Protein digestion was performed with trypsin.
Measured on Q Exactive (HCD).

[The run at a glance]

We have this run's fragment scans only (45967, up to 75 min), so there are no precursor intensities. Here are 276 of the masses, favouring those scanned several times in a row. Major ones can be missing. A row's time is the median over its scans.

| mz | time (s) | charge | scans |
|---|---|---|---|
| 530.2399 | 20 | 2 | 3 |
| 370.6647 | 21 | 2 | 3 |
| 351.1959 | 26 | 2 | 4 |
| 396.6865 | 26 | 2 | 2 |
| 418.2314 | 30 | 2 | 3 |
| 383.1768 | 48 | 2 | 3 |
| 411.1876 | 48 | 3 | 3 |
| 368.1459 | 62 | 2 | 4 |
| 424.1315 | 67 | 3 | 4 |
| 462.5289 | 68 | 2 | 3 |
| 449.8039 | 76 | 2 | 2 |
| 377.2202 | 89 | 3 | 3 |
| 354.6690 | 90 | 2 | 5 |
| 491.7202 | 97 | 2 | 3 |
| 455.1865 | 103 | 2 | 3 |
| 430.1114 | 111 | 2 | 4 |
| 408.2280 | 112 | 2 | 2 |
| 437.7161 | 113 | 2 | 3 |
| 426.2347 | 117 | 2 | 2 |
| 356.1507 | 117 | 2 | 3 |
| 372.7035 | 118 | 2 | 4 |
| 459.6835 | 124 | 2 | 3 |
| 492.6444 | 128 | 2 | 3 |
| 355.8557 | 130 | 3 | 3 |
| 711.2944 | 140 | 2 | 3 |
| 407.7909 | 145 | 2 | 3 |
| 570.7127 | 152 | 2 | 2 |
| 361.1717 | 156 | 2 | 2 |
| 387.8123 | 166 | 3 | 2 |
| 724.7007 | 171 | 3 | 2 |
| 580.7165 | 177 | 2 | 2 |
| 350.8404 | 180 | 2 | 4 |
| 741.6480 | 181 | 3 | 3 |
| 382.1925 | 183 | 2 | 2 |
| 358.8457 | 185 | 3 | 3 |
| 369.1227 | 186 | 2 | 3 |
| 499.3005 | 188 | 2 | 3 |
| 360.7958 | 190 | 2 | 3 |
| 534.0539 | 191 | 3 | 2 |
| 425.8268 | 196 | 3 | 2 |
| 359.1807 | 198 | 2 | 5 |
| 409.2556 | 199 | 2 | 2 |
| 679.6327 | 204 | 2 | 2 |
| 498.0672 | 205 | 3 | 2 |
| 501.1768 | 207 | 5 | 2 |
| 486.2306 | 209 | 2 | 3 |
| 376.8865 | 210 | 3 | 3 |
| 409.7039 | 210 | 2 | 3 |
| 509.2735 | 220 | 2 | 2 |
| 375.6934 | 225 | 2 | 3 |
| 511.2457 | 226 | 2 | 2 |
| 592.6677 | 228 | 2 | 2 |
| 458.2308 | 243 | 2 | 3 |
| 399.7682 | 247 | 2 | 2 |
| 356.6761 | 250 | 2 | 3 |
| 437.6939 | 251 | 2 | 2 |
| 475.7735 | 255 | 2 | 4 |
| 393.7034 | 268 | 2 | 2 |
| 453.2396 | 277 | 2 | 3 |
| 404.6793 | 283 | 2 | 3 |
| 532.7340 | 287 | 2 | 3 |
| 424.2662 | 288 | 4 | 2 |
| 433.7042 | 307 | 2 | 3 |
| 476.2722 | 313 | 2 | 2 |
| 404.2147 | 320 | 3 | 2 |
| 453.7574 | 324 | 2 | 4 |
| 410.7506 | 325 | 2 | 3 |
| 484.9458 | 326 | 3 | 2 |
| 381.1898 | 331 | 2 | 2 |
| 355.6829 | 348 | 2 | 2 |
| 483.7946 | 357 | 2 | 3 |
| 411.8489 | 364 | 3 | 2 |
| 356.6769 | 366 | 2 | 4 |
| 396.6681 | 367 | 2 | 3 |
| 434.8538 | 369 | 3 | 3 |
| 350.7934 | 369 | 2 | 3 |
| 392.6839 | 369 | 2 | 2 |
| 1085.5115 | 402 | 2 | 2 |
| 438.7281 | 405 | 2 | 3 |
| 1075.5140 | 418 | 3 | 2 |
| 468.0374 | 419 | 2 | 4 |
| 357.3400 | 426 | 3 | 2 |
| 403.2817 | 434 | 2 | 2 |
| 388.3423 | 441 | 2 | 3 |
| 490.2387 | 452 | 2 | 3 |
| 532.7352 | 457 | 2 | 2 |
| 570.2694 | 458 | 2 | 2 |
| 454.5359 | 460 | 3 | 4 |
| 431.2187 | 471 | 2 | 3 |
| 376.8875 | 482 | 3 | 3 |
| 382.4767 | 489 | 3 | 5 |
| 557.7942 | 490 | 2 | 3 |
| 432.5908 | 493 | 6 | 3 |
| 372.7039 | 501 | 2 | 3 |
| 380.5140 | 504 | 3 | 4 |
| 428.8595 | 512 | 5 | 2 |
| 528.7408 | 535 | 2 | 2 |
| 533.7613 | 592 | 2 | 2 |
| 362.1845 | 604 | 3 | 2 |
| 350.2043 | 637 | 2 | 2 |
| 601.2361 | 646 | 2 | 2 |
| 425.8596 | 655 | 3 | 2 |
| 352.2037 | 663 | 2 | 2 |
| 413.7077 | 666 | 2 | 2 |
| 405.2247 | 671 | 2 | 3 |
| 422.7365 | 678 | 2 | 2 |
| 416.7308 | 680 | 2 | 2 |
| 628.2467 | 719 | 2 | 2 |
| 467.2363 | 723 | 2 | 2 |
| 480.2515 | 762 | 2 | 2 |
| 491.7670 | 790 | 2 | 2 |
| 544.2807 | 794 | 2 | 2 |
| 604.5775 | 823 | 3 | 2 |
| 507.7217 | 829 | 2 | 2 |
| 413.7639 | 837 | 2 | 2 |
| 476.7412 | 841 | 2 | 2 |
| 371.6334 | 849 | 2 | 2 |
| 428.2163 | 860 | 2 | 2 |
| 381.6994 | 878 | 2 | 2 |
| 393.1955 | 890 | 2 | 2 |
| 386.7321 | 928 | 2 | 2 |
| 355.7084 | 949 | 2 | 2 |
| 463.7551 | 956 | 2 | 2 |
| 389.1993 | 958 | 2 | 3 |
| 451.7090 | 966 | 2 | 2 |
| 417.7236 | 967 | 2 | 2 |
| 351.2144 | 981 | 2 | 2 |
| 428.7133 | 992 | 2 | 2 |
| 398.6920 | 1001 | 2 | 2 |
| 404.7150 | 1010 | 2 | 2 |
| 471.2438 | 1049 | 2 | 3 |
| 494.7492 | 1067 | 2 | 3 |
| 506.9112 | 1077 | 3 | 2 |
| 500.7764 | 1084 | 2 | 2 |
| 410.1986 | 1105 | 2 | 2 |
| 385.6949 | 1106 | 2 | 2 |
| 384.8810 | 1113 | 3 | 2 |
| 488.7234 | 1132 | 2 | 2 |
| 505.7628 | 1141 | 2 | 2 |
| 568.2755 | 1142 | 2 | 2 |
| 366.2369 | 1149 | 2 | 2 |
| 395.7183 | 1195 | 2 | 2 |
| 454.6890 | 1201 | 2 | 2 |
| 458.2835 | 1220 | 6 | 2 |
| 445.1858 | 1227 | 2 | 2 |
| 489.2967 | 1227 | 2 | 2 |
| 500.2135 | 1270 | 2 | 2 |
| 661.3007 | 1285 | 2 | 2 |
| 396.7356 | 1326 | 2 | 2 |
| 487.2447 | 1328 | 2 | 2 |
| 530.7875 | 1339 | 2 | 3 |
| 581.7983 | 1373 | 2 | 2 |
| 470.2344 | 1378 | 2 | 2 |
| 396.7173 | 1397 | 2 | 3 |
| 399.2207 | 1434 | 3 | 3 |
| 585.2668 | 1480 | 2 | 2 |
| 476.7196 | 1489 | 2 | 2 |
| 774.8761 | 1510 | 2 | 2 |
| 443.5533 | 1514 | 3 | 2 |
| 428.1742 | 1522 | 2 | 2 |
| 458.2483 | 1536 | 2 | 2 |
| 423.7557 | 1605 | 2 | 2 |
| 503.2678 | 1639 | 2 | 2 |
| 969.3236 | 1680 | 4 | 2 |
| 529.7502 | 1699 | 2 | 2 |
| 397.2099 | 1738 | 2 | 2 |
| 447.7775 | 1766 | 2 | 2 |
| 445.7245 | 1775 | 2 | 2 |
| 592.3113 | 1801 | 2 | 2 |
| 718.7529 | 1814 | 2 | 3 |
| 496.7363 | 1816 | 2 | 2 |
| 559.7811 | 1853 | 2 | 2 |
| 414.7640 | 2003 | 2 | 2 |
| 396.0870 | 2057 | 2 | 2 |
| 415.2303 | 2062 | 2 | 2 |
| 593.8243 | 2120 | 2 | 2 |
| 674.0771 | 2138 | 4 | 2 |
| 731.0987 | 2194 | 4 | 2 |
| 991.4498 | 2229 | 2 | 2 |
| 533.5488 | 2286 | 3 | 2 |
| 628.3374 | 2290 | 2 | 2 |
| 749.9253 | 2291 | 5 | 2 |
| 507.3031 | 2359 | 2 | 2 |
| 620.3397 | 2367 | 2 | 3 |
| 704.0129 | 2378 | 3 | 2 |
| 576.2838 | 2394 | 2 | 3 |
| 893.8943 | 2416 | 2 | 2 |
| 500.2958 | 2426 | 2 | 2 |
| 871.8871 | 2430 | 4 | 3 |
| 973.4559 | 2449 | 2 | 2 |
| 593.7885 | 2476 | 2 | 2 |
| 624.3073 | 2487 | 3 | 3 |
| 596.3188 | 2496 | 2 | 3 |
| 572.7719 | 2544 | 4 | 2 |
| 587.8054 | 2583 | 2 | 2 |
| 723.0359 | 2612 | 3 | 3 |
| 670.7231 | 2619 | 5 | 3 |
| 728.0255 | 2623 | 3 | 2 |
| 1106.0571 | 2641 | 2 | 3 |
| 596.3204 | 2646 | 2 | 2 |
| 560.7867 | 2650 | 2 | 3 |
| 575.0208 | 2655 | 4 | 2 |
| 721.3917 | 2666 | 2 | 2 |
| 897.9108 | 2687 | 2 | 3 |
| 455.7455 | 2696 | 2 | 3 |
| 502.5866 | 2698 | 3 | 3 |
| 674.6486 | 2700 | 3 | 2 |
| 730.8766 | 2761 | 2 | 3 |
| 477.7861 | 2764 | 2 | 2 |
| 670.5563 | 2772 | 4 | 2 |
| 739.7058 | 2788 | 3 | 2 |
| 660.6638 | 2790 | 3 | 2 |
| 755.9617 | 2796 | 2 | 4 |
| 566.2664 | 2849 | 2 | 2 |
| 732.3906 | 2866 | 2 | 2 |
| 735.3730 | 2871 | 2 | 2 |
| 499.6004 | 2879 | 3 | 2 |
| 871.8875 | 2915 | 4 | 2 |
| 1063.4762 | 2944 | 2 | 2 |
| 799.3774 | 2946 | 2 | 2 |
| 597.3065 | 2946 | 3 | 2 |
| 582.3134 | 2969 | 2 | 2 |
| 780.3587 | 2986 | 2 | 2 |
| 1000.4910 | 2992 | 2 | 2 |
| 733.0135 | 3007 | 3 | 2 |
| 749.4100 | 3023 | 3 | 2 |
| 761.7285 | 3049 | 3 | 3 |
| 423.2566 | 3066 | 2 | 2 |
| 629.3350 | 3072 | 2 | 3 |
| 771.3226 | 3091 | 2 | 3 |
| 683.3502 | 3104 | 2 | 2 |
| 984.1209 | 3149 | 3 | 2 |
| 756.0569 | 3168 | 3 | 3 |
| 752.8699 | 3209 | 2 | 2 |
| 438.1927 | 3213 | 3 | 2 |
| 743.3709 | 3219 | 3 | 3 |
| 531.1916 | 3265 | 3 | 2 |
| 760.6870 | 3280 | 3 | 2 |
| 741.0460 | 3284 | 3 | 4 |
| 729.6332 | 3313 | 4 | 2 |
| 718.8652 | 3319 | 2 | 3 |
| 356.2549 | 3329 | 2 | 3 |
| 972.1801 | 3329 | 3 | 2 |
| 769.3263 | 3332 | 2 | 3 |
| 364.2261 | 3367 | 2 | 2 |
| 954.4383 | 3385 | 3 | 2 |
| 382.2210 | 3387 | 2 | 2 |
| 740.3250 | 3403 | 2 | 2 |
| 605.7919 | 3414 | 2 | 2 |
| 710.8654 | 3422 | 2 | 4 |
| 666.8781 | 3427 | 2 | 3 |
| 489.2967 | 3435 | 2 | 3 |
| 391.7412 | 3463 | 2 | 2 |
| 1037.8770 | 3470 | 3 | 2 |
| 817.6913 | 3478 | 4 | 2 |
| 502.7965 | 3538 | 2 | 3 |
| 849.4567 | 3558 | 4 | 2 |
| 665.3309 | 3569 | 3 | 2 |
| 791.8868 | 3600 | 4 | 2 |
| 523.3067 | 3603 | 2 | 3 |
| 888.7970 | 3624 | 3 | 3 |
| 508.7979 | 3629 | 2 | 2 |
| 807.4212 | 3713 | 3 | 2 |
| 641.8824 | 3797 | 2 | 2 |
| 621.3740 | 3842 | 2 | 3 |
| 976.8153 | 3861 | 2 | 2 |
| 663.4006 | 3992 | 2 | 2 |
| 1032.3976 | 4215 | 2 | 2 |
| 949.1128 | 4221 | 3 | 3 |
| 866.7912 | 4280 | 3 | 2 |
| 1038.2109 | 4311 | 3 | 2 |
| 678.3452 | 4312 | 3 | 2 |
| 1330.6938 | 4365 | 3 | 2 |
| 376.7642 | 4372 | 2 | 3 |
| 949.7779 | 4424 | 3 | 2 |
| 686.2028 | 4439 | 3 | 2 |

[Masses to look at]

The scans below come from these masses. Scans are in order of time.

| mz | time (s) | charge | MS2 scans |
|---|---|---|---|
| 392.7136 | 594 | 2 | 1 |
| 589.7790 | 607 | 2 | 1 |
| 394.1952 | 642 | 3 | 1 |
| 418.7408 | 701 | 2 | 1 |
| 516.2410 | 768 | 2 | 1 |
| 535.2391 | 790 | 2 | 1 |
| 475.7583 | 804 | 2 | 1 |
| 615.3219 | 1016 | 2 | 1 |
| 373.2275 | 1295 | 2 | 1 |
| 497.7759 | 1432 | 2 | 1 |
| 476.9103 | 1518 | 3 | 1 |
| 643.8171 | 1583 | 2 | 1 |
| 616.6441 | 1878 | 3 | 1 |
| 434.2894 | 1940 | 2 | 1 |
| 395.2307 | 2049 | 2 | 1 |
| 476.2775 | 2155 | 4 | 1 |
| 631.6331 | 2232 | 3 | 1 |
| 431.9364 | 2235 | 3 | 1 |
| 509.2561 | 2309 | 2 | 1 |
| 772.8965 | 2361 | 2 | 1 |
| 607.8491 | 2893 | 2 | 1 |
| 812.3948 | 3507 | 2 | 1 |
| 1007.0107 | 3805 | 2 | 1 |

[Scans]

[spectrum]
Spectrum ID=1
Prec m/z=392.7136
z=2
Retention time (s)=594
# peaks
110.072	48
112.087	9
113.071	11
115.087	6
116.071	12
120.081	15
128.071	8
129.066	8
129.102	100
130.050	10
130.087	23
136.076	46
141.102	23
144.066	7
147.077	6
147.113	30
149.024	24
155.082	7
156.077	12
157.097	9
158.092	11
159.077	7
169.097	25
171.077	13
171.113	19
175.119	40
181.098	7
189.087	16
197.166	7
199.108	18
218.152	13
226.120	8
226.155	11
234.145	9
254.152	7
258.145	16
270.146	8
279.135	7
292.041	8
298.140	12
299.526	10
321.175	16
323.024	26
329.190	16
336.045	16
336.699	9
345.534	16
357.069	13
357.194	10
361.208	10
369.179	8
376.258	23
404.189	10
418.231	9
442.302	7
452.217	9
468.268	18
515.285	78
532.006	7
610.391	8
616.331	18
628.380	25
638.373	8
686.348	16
ID: APTPAEAK
Estimated confidence: 0.99
Peak annotations: 129.102: y1-H2O; 515.285: y5; 147.113: y1; 169.097: b2; 141.102: a2; 130.087: y1-NH3; 616.331: y6; 258.145: y5^2; 218.152: y2; 298.140: int. PAE; 357.194: y7^2; 418.231: y4; 369.179: int. PAEA; 270.146: b3

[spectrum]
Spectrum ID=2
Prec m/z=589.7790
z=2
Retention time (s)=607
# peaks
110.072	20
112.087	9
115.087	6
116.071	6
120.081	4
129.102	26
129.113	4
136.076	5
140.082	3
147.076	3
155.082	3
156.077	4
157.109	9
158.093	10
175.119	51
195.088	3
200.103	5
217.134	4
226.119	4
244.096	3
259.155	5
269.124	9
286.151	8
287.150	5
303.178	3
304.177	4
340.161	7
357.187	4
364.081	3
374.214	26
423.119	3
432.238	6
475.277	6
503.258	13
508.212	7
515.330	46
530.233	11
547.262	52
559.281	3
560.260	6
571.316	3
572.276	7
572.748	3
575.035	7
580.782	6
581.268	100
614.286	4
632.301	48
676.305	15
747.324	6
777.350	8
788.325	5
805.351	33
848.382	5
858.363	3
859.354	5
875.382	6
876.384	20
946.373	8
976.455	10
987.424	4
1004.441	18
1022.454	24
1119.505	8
ID: RFQDEEAQR
Estimated confidence: 0.99
Peak annotations: 581.268: prec-NH3^2; 547.262: b4; 175.119: y1; 632.301: y5; 805.351: b6; 374.214: y3; 1022.454: y8; 876.384: b7; 1004.441: b8; 676.305: b5; 503.258: y4; 530.233: b4-NH3; 976.455: a8; 158.093: y1-NH3; 157.109: y1-H2O; 112.087: imm R-NH3; 777.350: a6; 286.151: y2-NH3; 432.238: b3; 747.324: y6; 875.382: y7; 788.325: b6-NH3; 287.150: b2-NH3; 859.354: b7-NH3; 200.103: int. AQ; 614.286: y5-H2O; 120.081: imm F; 987.424: b8-NH3; 129.113: a1; 304.177: b2; 357.187: y3-NH3; 303.178: y2

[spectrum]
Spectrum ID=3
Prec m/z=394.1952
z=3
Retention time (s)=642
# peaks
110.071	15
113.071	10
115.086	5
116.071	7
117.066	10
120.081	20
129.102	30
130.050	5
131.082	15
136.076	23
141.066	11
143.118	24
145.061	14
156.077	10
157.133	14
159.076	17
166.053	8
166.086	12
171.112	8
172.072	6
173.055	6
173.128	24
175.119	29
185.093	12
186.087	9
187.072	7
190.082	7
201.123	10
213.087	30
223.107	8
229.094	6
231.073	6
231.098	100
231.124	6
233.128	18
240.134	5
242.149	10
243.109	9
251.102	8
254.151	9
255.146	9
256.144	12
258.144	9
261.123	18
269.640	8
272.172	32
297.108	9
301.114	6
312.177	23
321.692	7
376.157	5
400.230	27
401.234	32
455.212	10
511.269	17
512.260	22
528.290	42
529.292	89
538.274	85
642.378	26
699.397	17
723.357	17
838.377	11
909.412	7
ID: ASLADGQPEHR
Estimated confidence: 0.99
Peak annotations: 538.274: y4; 175.119: y1; 312.177: y2; 159.076: b2; 723.357: y6; 131.082: a2; 110.071: imm H; 141.066: b2-H2O; 838.377: y7; 455.212: y8^2; 254.151: b3-H2O; 269.640: y4^2; 909.412: y8; 301.114: int. DGQ

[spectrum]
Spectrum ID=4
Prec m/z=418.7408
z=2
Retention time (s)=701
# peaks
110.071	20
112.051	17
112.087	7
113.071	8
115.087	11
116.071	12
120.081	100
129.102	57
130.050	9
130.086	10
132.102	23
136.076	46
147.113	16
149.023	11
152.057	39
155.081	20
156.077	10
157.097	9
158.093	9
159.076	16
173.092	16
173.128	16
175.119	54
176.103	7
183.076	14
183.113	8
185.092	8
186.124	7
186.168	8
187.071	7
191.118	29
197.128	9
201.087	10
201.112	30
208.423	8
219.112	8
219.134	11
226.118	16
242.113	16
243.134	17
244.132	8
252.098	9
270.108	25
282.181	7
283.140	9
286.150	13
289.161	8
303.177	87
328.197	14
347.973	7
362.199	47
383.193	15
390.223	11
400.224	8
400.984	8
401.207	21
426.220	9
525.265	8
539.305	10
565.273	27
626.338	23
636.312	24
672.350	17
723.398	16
ID: IPSLHNR
Estimated confidence: 0.99
Peak annotations: 175.119: y1; 362.199: y6^2; 626.338: y5; 110.071: imm H; 539.305: y4; 426.220: y3; 158.093: y1-NH3; 289.161: y2; 112.087: imm R-NH3

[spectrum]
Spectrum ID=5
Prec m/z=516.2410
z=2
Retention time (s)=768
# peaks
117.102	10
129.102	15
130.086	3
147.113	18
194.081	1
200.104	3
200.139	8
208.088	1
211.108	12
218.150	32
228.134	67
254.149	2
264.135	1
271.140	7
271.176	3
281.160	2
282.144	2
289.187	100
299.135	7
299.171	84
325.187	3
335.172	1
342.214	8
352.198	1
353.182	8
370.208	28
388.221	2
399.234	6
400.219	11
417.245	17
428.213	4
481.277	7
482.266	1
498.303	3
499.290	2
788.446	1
ID: unassigned

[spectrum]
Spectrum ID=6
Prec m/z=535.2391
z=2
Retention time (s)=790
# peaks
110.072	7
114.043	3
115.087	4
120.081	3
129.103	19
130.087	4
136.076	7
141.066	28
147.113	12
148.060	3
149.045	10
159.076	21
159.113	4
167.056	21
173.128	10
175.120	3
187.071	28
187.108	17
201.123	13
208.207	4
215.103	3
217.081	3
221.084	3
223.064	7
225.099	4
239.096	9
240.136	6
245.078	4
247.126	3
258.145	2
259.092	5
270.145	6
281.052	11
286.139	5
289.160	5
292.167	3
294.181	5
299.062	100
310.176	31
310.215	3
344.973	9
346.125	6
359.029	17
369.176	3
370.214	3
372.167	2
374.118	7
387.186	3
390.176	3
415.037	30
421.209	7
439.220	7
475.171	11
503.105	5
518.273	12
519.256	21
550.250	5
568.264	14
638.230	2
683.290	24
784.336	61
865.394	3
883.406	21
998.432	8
ID: ADVTDEEYK
Estimated confidence: 0.99
Peak annotations: 784.336: y6; 310.176: y2; 187.071: b2; 683.290: y5; 159.076: a2; 883.406: y7; 129.103: y1-H2O; 568.264: y4; 147.113: y1; 475.171: int. TDEE; 998.432: y8; 136.076: imm Y; 421.209: y3-H2O; 439.220: y3; 374.118: int. DEE; 346.125: int. TDE; 550.250: y4-H2O; 286.139: b3; 130.087: y1-NH3; 865.394: y7-H2O; 387.186: b4; 369.176: b4-H2O; 292.167: y2-H2O; 258.145: a3

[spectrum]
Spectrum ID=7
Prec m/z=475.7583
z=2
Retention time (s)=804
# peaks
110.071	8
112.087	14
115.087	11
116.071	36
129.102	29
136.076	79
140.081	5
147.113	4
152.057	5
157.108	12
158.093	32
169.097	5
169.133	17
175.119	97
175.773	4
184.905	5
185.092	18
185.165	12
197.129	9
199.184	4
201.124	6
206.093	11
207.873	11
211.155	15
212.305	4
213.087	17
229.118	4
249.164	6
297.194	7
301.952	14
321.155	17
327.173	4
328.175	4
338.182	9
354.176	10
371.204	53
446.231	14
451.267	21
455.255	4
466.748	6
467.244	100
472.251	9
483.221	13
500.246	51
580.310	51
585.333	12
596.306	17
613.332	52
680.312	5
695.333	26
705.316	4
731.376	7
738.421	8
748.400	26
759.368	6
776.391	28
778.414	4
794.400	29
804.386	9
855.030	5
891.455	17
ID: RVDELYR
Estimated confidence: 0.99
Peak annotations: 467.244: prec-NH3^2; 175.119: y1; 136.076: imm Y; 371.204: b3; 613.332: b5; 500.246: b4; 580.310: y4; 158.093: y1-NH3; 794.400: y6; 776.391: b6; 748.400: a6; 695.333: y5; 451.267: y3; 321.155: y2-NH3; 596.306: b5-NH3; 112.087: imm R-NH3; 483.221: b4-NH3; 157.108: y1-H2O; 585.333: a5; 354.176: b3-NH3; 472.251: a4; 338.182: y2; 759.368: b6-NH3; 466.748: prec-H2O^2

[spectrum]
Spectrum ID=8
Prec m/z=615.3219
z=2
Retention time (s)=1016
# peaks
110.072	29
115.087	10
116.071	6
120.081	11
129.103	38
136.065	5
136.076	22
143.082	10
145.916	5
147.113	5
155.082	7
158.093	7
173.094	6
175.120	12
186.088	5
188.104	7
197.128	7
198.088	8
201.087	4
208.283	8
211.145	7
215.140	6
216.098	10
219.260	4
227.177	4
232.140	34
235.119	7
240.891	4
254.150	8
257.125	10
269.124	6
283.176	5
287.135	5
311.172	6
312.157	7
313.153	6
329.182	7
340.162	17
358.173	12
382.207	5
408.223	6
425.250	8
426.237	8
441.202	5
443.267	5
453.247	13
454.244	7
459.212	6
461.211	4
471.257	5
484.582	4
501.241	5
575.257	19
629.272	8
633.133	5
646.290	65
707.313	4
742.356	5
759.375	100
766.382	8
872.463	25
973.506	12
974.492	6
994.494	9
ID: AANTLIANNDGR
Estimated confidence: 0.90
Peak annotations: 759.375: y7; 646.290: y6; 232.140: y2; 872.463: y8; 575.257: y5; 340.162: b4-H2O; 453.247: b5-H2O; 358.173: b4; 175.120: y1; 973.506: y9; 216.098: int. NT; 143.082: b2; 257.125: b3; 115.087: a2; 198.088: int. NT-H2O; 188.104: int. NT-CO; 197.128: int. TL-H2O; 158.093: y1-NH3; 329.182: int. NTL; 269.124: int. ANT-H2O; 215.140: int. TL; 311.172: int. NTL-H2O; 742.356: y7-NH3; 186.088: int. AN; 287.135: int. ANT; 471.257: b5; 461.211: y4; 227.177: int. LI

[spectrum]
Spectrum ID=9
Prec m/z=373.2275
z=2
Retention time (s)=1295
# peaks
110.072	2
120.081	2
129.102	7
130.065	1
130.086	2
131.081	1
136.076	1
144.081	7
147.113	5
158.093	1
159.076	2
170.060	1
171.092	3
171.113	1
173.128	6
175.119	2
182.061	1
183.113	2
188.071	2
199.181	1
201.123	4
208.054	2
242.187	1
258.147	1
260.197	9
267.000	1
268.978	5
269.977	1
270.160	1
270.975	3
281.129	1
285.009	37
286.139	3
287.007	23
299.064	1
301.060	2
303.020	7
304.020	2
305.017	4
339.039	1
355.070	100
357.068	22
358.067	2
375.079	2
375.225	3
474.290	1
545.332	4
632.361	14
ID: LSGIDIK
Estimated confidence: 0.95
Peak annotations: 632.361: y6; 260.197: y2; 129.102: y1-H2O; 173.128: a2; 147.113: y1; 201.123: b2; 545.332: y5; 375.225: y3; 130.086: y1-NH3; 183.113: b2-H2O; 242.187: y2-H2O; 258.147: b3

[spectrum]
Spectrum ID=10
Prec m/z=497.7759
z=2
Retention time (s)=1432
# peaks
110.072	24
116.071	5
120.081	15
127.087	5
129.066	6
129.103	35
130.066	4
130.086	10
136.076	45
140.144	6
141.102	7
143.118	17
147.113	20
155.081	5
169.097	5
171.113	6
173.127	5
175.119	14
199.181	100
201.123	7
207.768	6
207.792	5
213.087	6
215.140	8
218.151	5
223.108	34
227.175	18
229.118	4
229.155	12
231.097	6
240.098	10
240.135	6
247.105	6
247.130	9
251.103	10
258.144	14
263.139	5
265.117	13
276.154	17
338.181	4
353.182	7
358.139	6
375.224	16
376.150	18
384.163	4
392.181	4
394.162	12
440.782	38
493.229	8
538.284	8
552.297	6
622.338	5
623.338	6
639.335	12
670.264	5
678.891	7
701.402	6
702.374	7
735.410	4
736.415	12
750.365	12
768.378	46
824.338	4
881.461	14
ID: LIETYVEK
Estimated confidence: 0.99
Peak annotations: 199.181: a2; 768.378: y6; 136.076: imm Y; 129.103: y1-H2O; 147.113: y1; 227.175: b2; 376.150: int. ETY-H2O; 276.154: y2; 375.224: y3; 258.144: y2-H2O; 881.461: y7; 265.117: int. TY; 750.365: y6-H2O; 639.335: y5; 394.162: int. ETY; 130.086: y1-NH3; 538.284: y4; 493.229: int. ETYV; 201.123: int. VE-CO; 231.097: int. ET; 213.087: int. ET-H2O; 263.139: int. YV; 229.118: int. VE; 392.181: int. YVE

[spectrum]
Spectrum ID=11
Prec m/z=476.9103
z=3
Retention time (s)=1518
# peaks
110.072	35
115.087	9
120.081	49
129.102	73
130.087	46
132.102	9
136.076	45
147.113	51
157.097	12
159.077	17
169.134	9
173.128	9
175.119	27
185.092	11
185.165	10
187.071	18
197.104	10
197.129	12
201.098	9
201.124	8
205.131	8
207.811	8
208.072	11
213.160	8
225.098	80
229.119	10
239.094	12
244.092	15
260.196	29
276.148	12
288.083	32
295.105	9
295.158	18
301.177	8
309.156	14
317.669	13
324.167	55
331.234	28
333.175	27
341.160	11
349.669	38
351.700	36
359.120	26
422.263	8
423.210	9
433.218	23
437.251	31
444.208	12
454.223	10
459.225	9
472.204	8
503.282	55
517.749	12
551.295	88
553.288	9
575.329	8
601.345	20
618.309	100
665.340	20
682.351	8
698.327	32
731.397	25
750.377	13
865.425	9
ID: SHVINM[Oxidation]LDGDALK
Estimated confidence: 0.99
Peak annotations: 618.309: y6; 551.295: b5; 225.098: b2; 129.102: y1-H2O; 503.282: y5; 324.167: b3; 147.113: y1; 130.087: y1-NH3; 349.669: b6^2; 110.072: imm H; 698.327: b6; 288.083: int. DGD; 437.251: b4; 260.196: y2; 331.234: y3; 359.120: int. DGDA; 731.397: y7; 187.071: int. DA; 159.077: int. DA-CO; 244.092: int. GDA; 276.148: b5^2; 197.104: a2; 229.119: int. LD; 185.165: int. VI-CO; 553.288: y10^2; 201.124: int. LD-CO; 213.160: int. VI

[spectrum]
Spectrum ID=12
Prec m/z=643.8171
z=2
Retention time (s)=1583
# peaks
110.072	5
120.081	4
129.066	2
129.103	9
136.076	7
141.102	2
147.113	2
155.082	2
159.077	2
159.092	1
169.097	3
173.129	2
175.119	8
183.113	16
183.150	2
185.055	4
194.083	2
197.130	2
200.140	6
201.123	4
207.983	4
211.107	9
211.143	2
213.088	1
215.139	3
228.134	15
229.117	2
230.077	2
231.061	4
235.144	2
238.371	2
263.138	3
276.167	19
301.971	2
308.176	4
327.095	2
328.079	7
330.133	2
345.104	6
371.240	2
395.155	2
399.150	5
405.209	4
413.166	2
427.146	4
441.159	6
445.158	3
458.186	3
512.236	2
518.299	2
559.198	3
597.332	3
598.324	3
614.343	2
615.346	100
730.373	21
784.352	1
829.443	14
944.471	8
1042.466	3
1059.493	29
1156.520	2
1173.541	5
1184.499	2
ID: LNN[Deamidated]DVDPIETR
Estimated confidence: 0.99
Peak annotations: 615.346: y5; 1059.493: y9; 730.373: y6; 276.167: y2; 228.134: b2; 829.443: y7; 211.107: b2-NH3; 175.119: y1; 944.471: y8; 441.159: b4-NH3; 345.104: int. NN[Deamidated]D; 200.140: a2; 1173.541: y10; 405.209: y3; 308.176: y5^2; 231.061: int. N[Deamidated]D; 1042.466: y9-NH3; 445.158: int. N[Deamidated]DVD; 598.324: y5-NH3; 458.186: b4; 597.332: y5-H2O; 230.077: int. NN[Deamidated]; 1156.520: y10-NH3; 211.143: int. PI; 518.299: y4; 183.150: int. PI-CO; 213.088: int. DP

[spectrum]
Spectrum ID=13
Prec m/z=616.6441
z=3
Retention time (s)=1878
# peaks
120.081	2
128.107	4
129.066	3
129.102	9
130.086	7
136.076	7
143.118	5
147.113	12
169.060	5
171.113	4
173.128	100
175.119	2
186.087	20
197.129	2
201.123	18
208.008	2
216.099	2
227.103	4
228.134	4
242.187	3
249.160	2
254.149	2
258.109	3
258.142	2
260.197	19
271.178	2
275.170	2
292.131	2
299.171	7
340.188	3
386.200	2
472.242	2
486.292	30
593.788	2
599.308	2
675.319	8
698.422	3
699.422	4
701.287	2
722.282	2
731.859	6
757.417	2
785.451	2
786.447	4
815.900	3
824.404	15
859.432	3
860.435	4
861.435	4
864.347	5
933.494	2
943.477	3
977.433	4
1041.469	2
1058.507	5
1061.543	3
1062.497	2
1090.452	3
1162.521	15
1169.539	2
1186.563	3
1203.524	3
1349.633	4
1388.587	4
ID: SIGQIYQDADRDPELK
Estimated confidence: 0.99
Peak annotations: 173.128: a2; 486.292: y4; 186.087: int. GQ; 260.197: y2; 201.123: b2; 824.404: y14^2; 147.113: y1; 129.102: y1-H2O; 675.319: y11^2; 136.076: imm Y; 299.171: int. IGQ; 130.086: y1-NH3; 731.859: y12^2; 143.118: int. IG-CO; 1058.507: y9; 171.113: int. IG; 1349.633: y11; 227.103: int. PE; 340.188: int. PEL; 1186.563: y10; 943.477: y8; 815.900: y14-NH3^2; 242.187: y2-H2O; 757.417: y6; 292.131: int. YQ; 386.200: b4; 593.788: y10^2; 258.142: b3; 1041.469: y9-NH3; 1169.539: y10-NH3; 472.242: y8^2

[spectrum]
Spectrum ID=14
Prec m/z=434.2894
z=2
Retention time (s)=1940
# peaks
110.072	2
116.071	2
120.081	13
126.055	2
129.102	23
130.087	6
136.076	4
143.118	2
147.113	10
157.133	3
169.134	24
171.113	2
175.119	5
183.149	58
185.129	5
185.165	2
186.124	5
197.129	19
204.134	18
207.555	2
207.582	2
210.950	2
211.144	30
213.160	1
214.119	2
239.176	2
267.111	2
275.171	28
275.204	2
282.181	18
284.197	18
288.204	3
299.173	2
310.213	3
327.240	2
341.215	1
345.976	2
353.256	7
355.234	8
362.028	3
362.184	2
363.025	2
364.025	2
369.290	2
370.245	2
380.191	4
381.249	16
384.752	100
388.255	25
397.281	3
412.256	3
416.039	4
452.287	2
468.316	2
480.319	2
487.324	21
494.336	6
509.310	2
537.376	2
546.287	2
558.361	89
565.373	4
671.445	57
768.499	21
ID: VPLAVIAGK
Estimated confidence: 0.99
Peak annotations: 384.752: y8^2; 558.361: y6; 183.149: int. PL-CO; 671.445: y7; 211.144: int. PL; 275.171: y3; 388.255: y4; 169.134: a2; 129.102: y1-H2O; 487.324: y5; 768.499: y8; 197.129: b2; 204.134: y2; 282.181: int. PLA; 284.197: int. LAV; 381.249: b4; 147.113: y1; 355.234: int. AVIA; 353.256: a4; 494.336: int. PLAVI; 130.087: y1-NH3; 185.129: int. LA; 186.124: y2-H2O; 565.373: int. PLAVIA; 310.213: b3; 397.281: int. LAVI; 157.133: int. LA-CO; 171.113: int. AV; 480.319: b5; 143.118: int. AV-CO; 370.245: y4-H2O; 185.165: int. VI-CO; 213.160: int. VI

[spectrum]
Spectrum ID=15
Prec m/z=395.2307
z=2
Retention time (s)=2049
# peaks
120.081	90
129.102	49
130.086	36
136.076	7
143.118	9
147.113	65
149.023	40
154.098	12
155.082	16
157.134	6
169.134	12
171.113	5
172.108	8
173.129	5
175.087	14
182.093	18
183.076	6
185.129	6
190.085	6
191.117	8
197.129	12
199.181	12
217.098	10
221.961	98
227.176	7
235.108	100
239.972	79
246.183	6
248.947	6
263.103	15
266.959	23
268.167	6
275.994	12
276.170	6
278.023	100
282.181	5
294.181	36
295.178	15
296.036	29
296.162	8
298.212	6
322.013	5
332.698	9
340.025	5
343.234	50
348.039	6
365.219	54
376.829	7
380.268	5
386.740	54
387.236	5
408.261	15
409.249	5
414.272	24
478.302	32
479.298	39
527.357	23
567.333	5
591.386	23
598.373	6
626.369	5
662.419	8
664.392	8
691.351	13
ID: DFLAPVK
Estimated confidence: 0.95
Peak annotations: 235.108: a2; 120.081: imm F; 147.113: y1; 343.234: y3; 129.102: y1-H2O; 130.086: y1-NH3; 414.272: y4; 527.357: y5; 263.103: b2; 268.167: int. APV; 246.183: y2; 282.181: int. LAP

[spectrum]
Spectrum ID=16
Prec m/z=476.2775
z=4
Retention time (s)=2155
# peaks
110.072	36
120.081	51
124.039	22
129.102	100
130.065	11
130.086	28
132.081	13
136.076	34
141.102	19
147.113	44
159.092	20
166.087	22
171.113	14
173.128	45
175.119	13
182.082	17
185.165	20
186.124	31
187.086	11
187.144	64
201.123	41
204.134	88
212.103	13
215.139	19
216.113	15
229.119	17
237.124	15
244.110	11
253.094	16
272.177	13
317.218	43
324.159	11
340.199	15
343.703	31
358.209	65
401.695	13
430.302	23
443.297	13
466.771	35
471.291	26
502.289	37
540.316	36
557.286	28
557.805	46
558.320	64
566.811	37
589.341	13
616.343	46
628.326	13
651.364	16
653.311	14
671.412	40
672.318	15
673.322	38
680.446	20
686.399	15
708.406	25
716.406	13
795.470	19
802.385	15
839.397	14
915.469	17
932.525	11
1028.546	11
ID: KGTAISLVEAHDHLLLGK
Estimated confidence: 0.99
Peak annotations: 129.102: y1-H2O; 204.134: y2; 358.209: b4; 558.320: b6; 557.805: y10-H2O^2; 616.343: y11^2; 173.128: int. IS-CO; 147.113: y1; 317.218: y3; 201.123: int. IS; 671.412: b7; 502.289: y9^2; 566.811: y10^2; 110.072: imm H; 540.316: b6-H2O; 466.771: y8^2; 186.124: b2; 130.086: y1-NH3; 471.291: b5; 430.302: y4; 680.446: y6; 795.470: y7; 229.119: int. VE; 253.094: int. HD; 340.199: b4-H2O; 171.113: int. LG; 443.297: a5; 716.406: y13^2; 932.525: y8

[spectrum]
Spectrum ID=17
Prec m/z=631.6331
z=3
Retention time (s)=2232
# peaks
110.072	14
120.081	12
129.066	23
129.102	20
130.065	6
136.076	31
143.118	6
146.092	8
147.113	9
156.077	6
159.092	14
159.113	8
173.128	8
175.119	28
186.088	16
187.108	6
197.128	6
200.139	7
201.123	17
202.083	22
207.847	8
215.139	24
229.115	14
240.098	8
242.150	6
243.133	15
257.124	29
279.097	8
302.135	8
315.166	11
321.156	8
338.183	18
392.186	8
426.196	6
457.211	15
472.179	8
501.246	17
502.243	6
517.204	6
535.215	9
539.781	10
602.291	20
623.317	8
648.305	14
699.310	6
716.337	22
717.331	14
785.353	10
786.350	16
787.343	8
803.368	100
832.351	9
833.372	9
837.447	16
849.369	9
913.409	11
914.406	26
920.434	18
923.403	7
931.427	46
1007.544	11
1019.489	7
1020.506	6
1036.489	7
ID: AGQYDLSNLQSNTYYR
Estimated confidence: 0.99
Peak annotations: 803.368: y6; 931.427: y7; 136.076: imm Y; 257.124: b3; 175.119: y1; 914.406: y7-NH3; 129.066: b2; 716.337: y5; 202.083: int. SN; 602.291: y4; 338.183: y2; 501.246: y3; 201.123: int. LS; 186.088: int. GQ; 457.211: y7-H2O^2; 648.305: b6; 913.409: y7-H2O; 315.166: int. LSN; 785.353: y6-H2O; 832.351: b8-NH3; 535.215: b5; 849.369: b8; 173.128: int. LS-CO; 321.156: y2-NH3; 279.097: int. YD; 240.098: b3-NH3; 517.204: b5-H2O; 242.150: int. LQ; 699.310: y5-NH3

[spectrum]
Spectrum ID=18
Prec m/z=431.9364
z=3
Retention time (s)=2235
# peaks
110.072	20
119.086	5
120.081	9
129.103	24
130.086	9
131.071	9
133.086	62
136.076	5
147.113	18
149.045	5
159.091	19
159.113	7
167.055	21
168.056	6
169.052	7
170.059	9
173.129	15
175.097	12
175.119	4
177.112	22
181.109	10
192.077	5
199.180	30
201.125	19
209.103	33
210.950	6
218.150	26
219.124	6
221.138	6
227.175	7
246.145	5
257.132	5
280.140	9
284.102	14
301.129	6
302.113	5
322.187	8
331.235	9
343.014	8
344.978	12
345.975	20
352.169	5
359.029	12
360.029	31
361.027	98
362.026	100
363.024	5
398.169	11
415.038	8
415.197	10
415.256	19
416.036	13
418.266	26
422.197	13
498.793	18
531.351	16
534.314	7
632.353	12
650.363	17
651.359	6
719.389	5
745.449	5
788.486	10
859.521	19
ID: LIAHAGSILSLAK
Estimated confidence: 0.99
Peak annotations: 199.180: a2; 418.266: y4; 218.150: y2; 129.103: y1-H2O; 110.072: imm H; 859.521: y9; 201.125: y2-NH3; 498.793: y10^2; 147.113: y1; 650.363: b7; 531.351: y5; 632.353: b7-H2O; 788.486: y8; 130.086: y1-NH3; 280.140: int. AHA; 331.235: y3; 322.187: int. IAH; 534.314: y11^2; 227.175: b2

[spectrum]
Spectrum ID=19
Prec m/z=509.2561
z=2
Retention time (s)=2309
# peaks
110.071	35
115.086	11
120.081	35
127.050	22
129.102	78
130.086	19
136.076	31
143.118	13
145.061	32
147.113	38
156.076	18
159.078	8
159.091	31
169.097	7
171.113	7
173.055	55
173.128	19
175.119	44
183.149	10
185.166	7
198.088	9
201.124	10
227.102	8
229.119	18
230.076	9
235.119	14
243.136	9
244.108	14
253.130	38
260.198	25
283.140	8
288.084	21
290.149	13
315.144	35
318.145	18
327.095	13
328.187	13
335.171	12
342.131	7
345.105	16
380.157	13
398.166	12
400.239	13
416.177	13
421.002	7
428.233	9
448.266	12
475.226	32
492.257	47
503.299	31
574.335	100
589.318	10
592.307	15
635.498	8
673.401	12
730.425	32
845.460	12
ID: DGDGVAGWIK
Estimated confidence: 0.99
Peak annotations: 574.335: y5; 129.102: y1-H2O; 173.055: b2; 147.113: y1; 315.144: int. AGW; 145.061: a2; 730.425: y7; 159.091: imm W; 503.299: y4; 260.198: y2; 288.084: b3; 130.086: y1-NH3; 345.105: b4; 327.095: b4-H2O; 845.460: y8; 673.401: y6; 230.076: int. GDG; 428.233: int. AGWI

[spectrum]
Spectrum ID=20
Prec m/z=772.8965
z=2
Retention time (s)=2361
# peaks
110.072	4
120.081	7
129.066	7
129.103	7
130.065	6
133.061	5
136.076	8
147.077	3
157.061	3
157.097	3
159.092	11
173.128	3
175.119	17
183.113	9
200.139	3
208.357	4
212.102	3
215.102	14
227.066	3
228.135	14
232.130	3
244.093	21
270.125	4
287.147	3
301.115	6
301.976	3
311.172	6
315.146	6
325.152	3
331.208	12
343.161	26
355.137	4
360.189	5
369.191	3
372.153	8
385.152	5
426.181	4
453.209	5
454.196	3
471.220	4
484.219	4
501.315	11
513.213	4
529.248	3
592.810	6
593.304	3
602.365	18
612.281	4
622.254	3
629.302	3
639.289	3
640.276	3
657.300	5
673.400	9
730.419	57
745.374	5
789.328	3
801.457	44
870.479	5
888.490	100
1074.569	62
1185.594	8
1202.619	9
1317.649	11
ID: GAVDQWSAGATGLGVR
Estimated confidence: 0.99
Peak annotations: 888.490: y10; 1074.569: y11; 730.419: y8; 801.457: y9; 343.161: b4; 244.093: int. DQ; 602.365: y6; 175.119: y1; 228.135: b3; 215.102: int. VD; 331.208: y3; 1317.649: y13; 159.092: imm W; 501.315: y5; 673.400: y7; 1202.619: y12; 1185.594: y12-NH3; 129.066: b2; 129.103: int. GV-CO; 592.810: y12-H2O^2; 315.146: int. QW; 657.300: b6; 870.479: y10-H2O; 453.209: b5-H2O; 471.220: b5; 454.196: b5-NH3; 639.289: b6-H2O; 629.302: a6; 640.276: b6-NH3; 200.139: a3; 157.097: int. GV; 325.152: b4-H2O; 593.304: y12-NH3^2

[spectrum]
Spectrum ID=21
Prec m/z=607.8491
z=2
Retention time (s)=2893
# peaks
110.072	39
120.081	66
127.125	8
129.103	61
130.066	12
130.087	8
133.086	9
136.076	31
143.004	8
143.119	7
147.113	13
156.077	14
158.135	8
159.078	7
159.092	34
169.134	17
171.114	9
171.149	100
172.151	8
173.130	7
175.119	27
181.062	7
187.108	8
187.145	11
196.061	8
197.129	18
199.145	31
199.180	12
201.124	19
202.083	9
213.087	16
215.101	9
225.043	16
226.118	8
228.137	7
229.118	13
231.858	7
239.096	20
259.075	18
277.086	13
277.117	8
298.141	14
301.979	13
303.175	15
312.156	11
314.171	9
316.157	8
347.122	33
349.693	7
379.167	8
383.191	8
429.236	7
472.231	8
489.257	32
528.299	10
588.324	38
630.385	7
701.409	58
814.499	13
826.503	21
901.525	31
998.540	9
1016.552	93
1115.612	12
ID: VVDSLLVWQR
Estimated confidence: 0.99
Peak annotations: 171.149: a2; 1016.552: y8; 701.409: y5; 588.324: y4; 159.092: imm W; 489.257: y3; 901.525: y7; 199.145: b2; 175.119: y1; 201.124: int. SL; 303.175: y2; 814.499: y6; 1115.612: y9; 314.171: b3; 215.101: int. VD; 998.540: y8-H2O; 383.191: b4-H2O; 472.231: y3-NH3; 187.108: int. VD-CO; 172.151: a2 13C; 173.130: int. SL-CO; 429.236: int. DSLL

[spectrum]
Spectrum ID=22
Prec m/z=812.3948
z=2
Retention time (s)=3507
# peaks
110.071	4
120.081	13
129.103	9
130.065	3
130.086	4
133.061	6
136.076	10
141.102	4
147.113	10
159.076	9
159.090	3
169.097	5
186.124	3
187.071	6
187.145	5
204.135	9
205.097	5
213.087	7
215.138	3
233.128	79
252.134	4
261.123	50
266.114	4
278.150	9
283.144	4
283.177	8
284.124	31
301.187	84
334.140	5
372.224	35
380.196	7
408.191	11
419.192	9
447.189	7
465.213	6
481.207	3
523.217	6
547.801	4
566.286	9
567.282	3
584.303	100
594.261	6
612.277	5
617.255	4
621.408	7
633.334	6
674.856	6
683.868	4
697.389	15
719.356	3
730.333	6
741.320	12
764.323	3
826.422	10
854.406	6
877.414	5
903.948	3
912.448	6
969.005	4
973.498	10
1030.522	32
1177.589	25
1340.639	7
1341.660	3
ID: DAPYFGFEIPDAPGK
Estimated confidence: 0.99
Peak annotations: 584.303: y6; 301.187: y3; 233.128: int. PY-CO; 261.123: int. PY; 372.224: y4; 1030.522: y10; 284.124: b3; 1177.589: y11; 697.389: y7; 120.081: imm F; 741.320: int. PYFGFE; 408.191: int. PYF; 136.076: imm Y; 147.113: y1; 973.498: y9; 129.103: y1-H2O; 204.135: y2; 419.192: a4; 159.076: a2; 283.177: y3-H2O; 447.189: b4; 213.087: int. PD; 594.261: b5; 187.071: b2; 465.213: int. PYFG; 334.140: int. GFE; 169.097: int. AP; 205.097: int. FG; 130.086: y1-NH3; 141.102: int. AP-CO; 266.114: b3-H2O; 186.124: y2-H2O; 567.282: y6-NH3; 481.207: int. FGFE; 719.356: y13^2

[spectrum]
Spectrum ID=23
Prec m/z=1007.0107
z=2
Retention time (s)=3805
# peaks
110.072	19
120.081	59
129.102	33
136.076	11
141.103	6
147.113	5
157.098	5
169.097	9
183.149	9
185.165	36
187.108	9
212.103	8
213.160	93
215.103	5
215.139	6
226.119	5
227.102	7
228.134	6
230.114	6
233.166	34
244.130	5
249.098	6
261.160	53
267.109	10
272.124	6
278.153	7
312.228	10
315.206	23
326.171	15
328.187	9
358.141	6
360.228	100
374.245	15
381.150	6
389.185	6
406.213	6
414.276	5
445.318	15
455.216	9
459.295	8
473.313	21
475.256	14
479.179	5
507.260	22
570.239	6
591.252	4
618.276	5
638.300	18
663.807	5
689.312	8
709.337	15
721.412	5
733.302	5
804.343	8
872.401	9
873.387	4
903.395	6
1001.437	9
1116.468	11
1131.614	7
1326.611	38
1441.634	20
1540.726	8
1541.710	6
ID: VLFLVDPIDEYAMTQMK
Estimated confidence: 0.99
Peak annotations: 360.228: b3; 213.160: b2; 120.081: imm F; 261.160: int. LF; 1326.611: y11; 185.165: a2; 233.166: int. LF-CO; 129.102: y1-H2O; 507.260: y4; 473.313: b4; 1441.634: y12; 638.300: y5; 374.245: int. LFL; 709.337: y6; 445.318: a4; 326.171: int. DPI; 475.256: int. FLVD; 136.076: imm Y; 1116.468: y9; 1001.437: y8; 872.401: y7; 328.187: int. LVD; 455.216: int. PIDE; 187.108: int. VD-CO; 212.103: int. TQ-H2O; 689.312: int. PIDEYA; 278.153: y2; 406.213: y3; 230.114: int. TQ; 389.185: y3-NH3; 215.103: int. VD; 618.276: int. PIDEY; 479.179: int. DEYA; 147.113: y1; 663.807: y11^2

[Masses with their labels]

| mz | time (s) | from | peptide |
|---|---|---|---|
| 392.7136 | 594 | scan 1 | APTPAEAK |
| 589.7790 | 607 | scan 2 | RFQDEEAQR |
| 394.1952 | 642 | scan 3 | ASLADGQPEHR |
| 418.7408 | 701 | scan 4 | IPSLHNR |
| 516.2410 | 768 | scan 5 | unassigned |
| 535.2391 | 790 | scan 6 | ADVTDEEYK |
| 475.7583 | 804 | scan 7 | RVDELYR |
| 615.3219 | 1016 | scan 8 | AANTLIANNDGR |
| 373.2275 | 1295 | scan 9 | LSGIDIK |
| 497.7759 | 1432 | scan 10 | LIETYVEK |
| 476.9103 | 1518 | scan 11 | SHVINM[Oxidation]LDGDALK |
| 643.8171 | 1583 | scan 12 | LNN[Deamidated]DVDPIETR |
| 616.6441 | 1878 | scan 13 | SIGQIYQDADRDPELK |
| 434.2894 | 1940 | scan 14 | VPLAVIAGK |
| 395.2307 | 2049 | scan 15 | DFLAPVK |
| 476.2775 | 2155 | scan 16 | KGTAISLVEAHDHLLLGK |
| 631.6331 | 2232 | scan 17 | AGQYDLSNLQSNTYYR |
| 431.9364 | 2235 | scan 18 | LIAHAGSILSLAK |
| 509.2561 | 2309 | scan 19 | DGDGVAGWIK |
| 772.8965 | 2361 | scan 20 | GAVDQWSAGATGLGVR |
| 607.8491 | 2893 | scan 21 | VVDSLLVWQR |
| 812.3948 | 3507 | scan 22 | DAPYFGFEIPDAPGK |
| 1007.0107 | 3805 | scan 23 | VLFLVDPIDEYAMTQMK |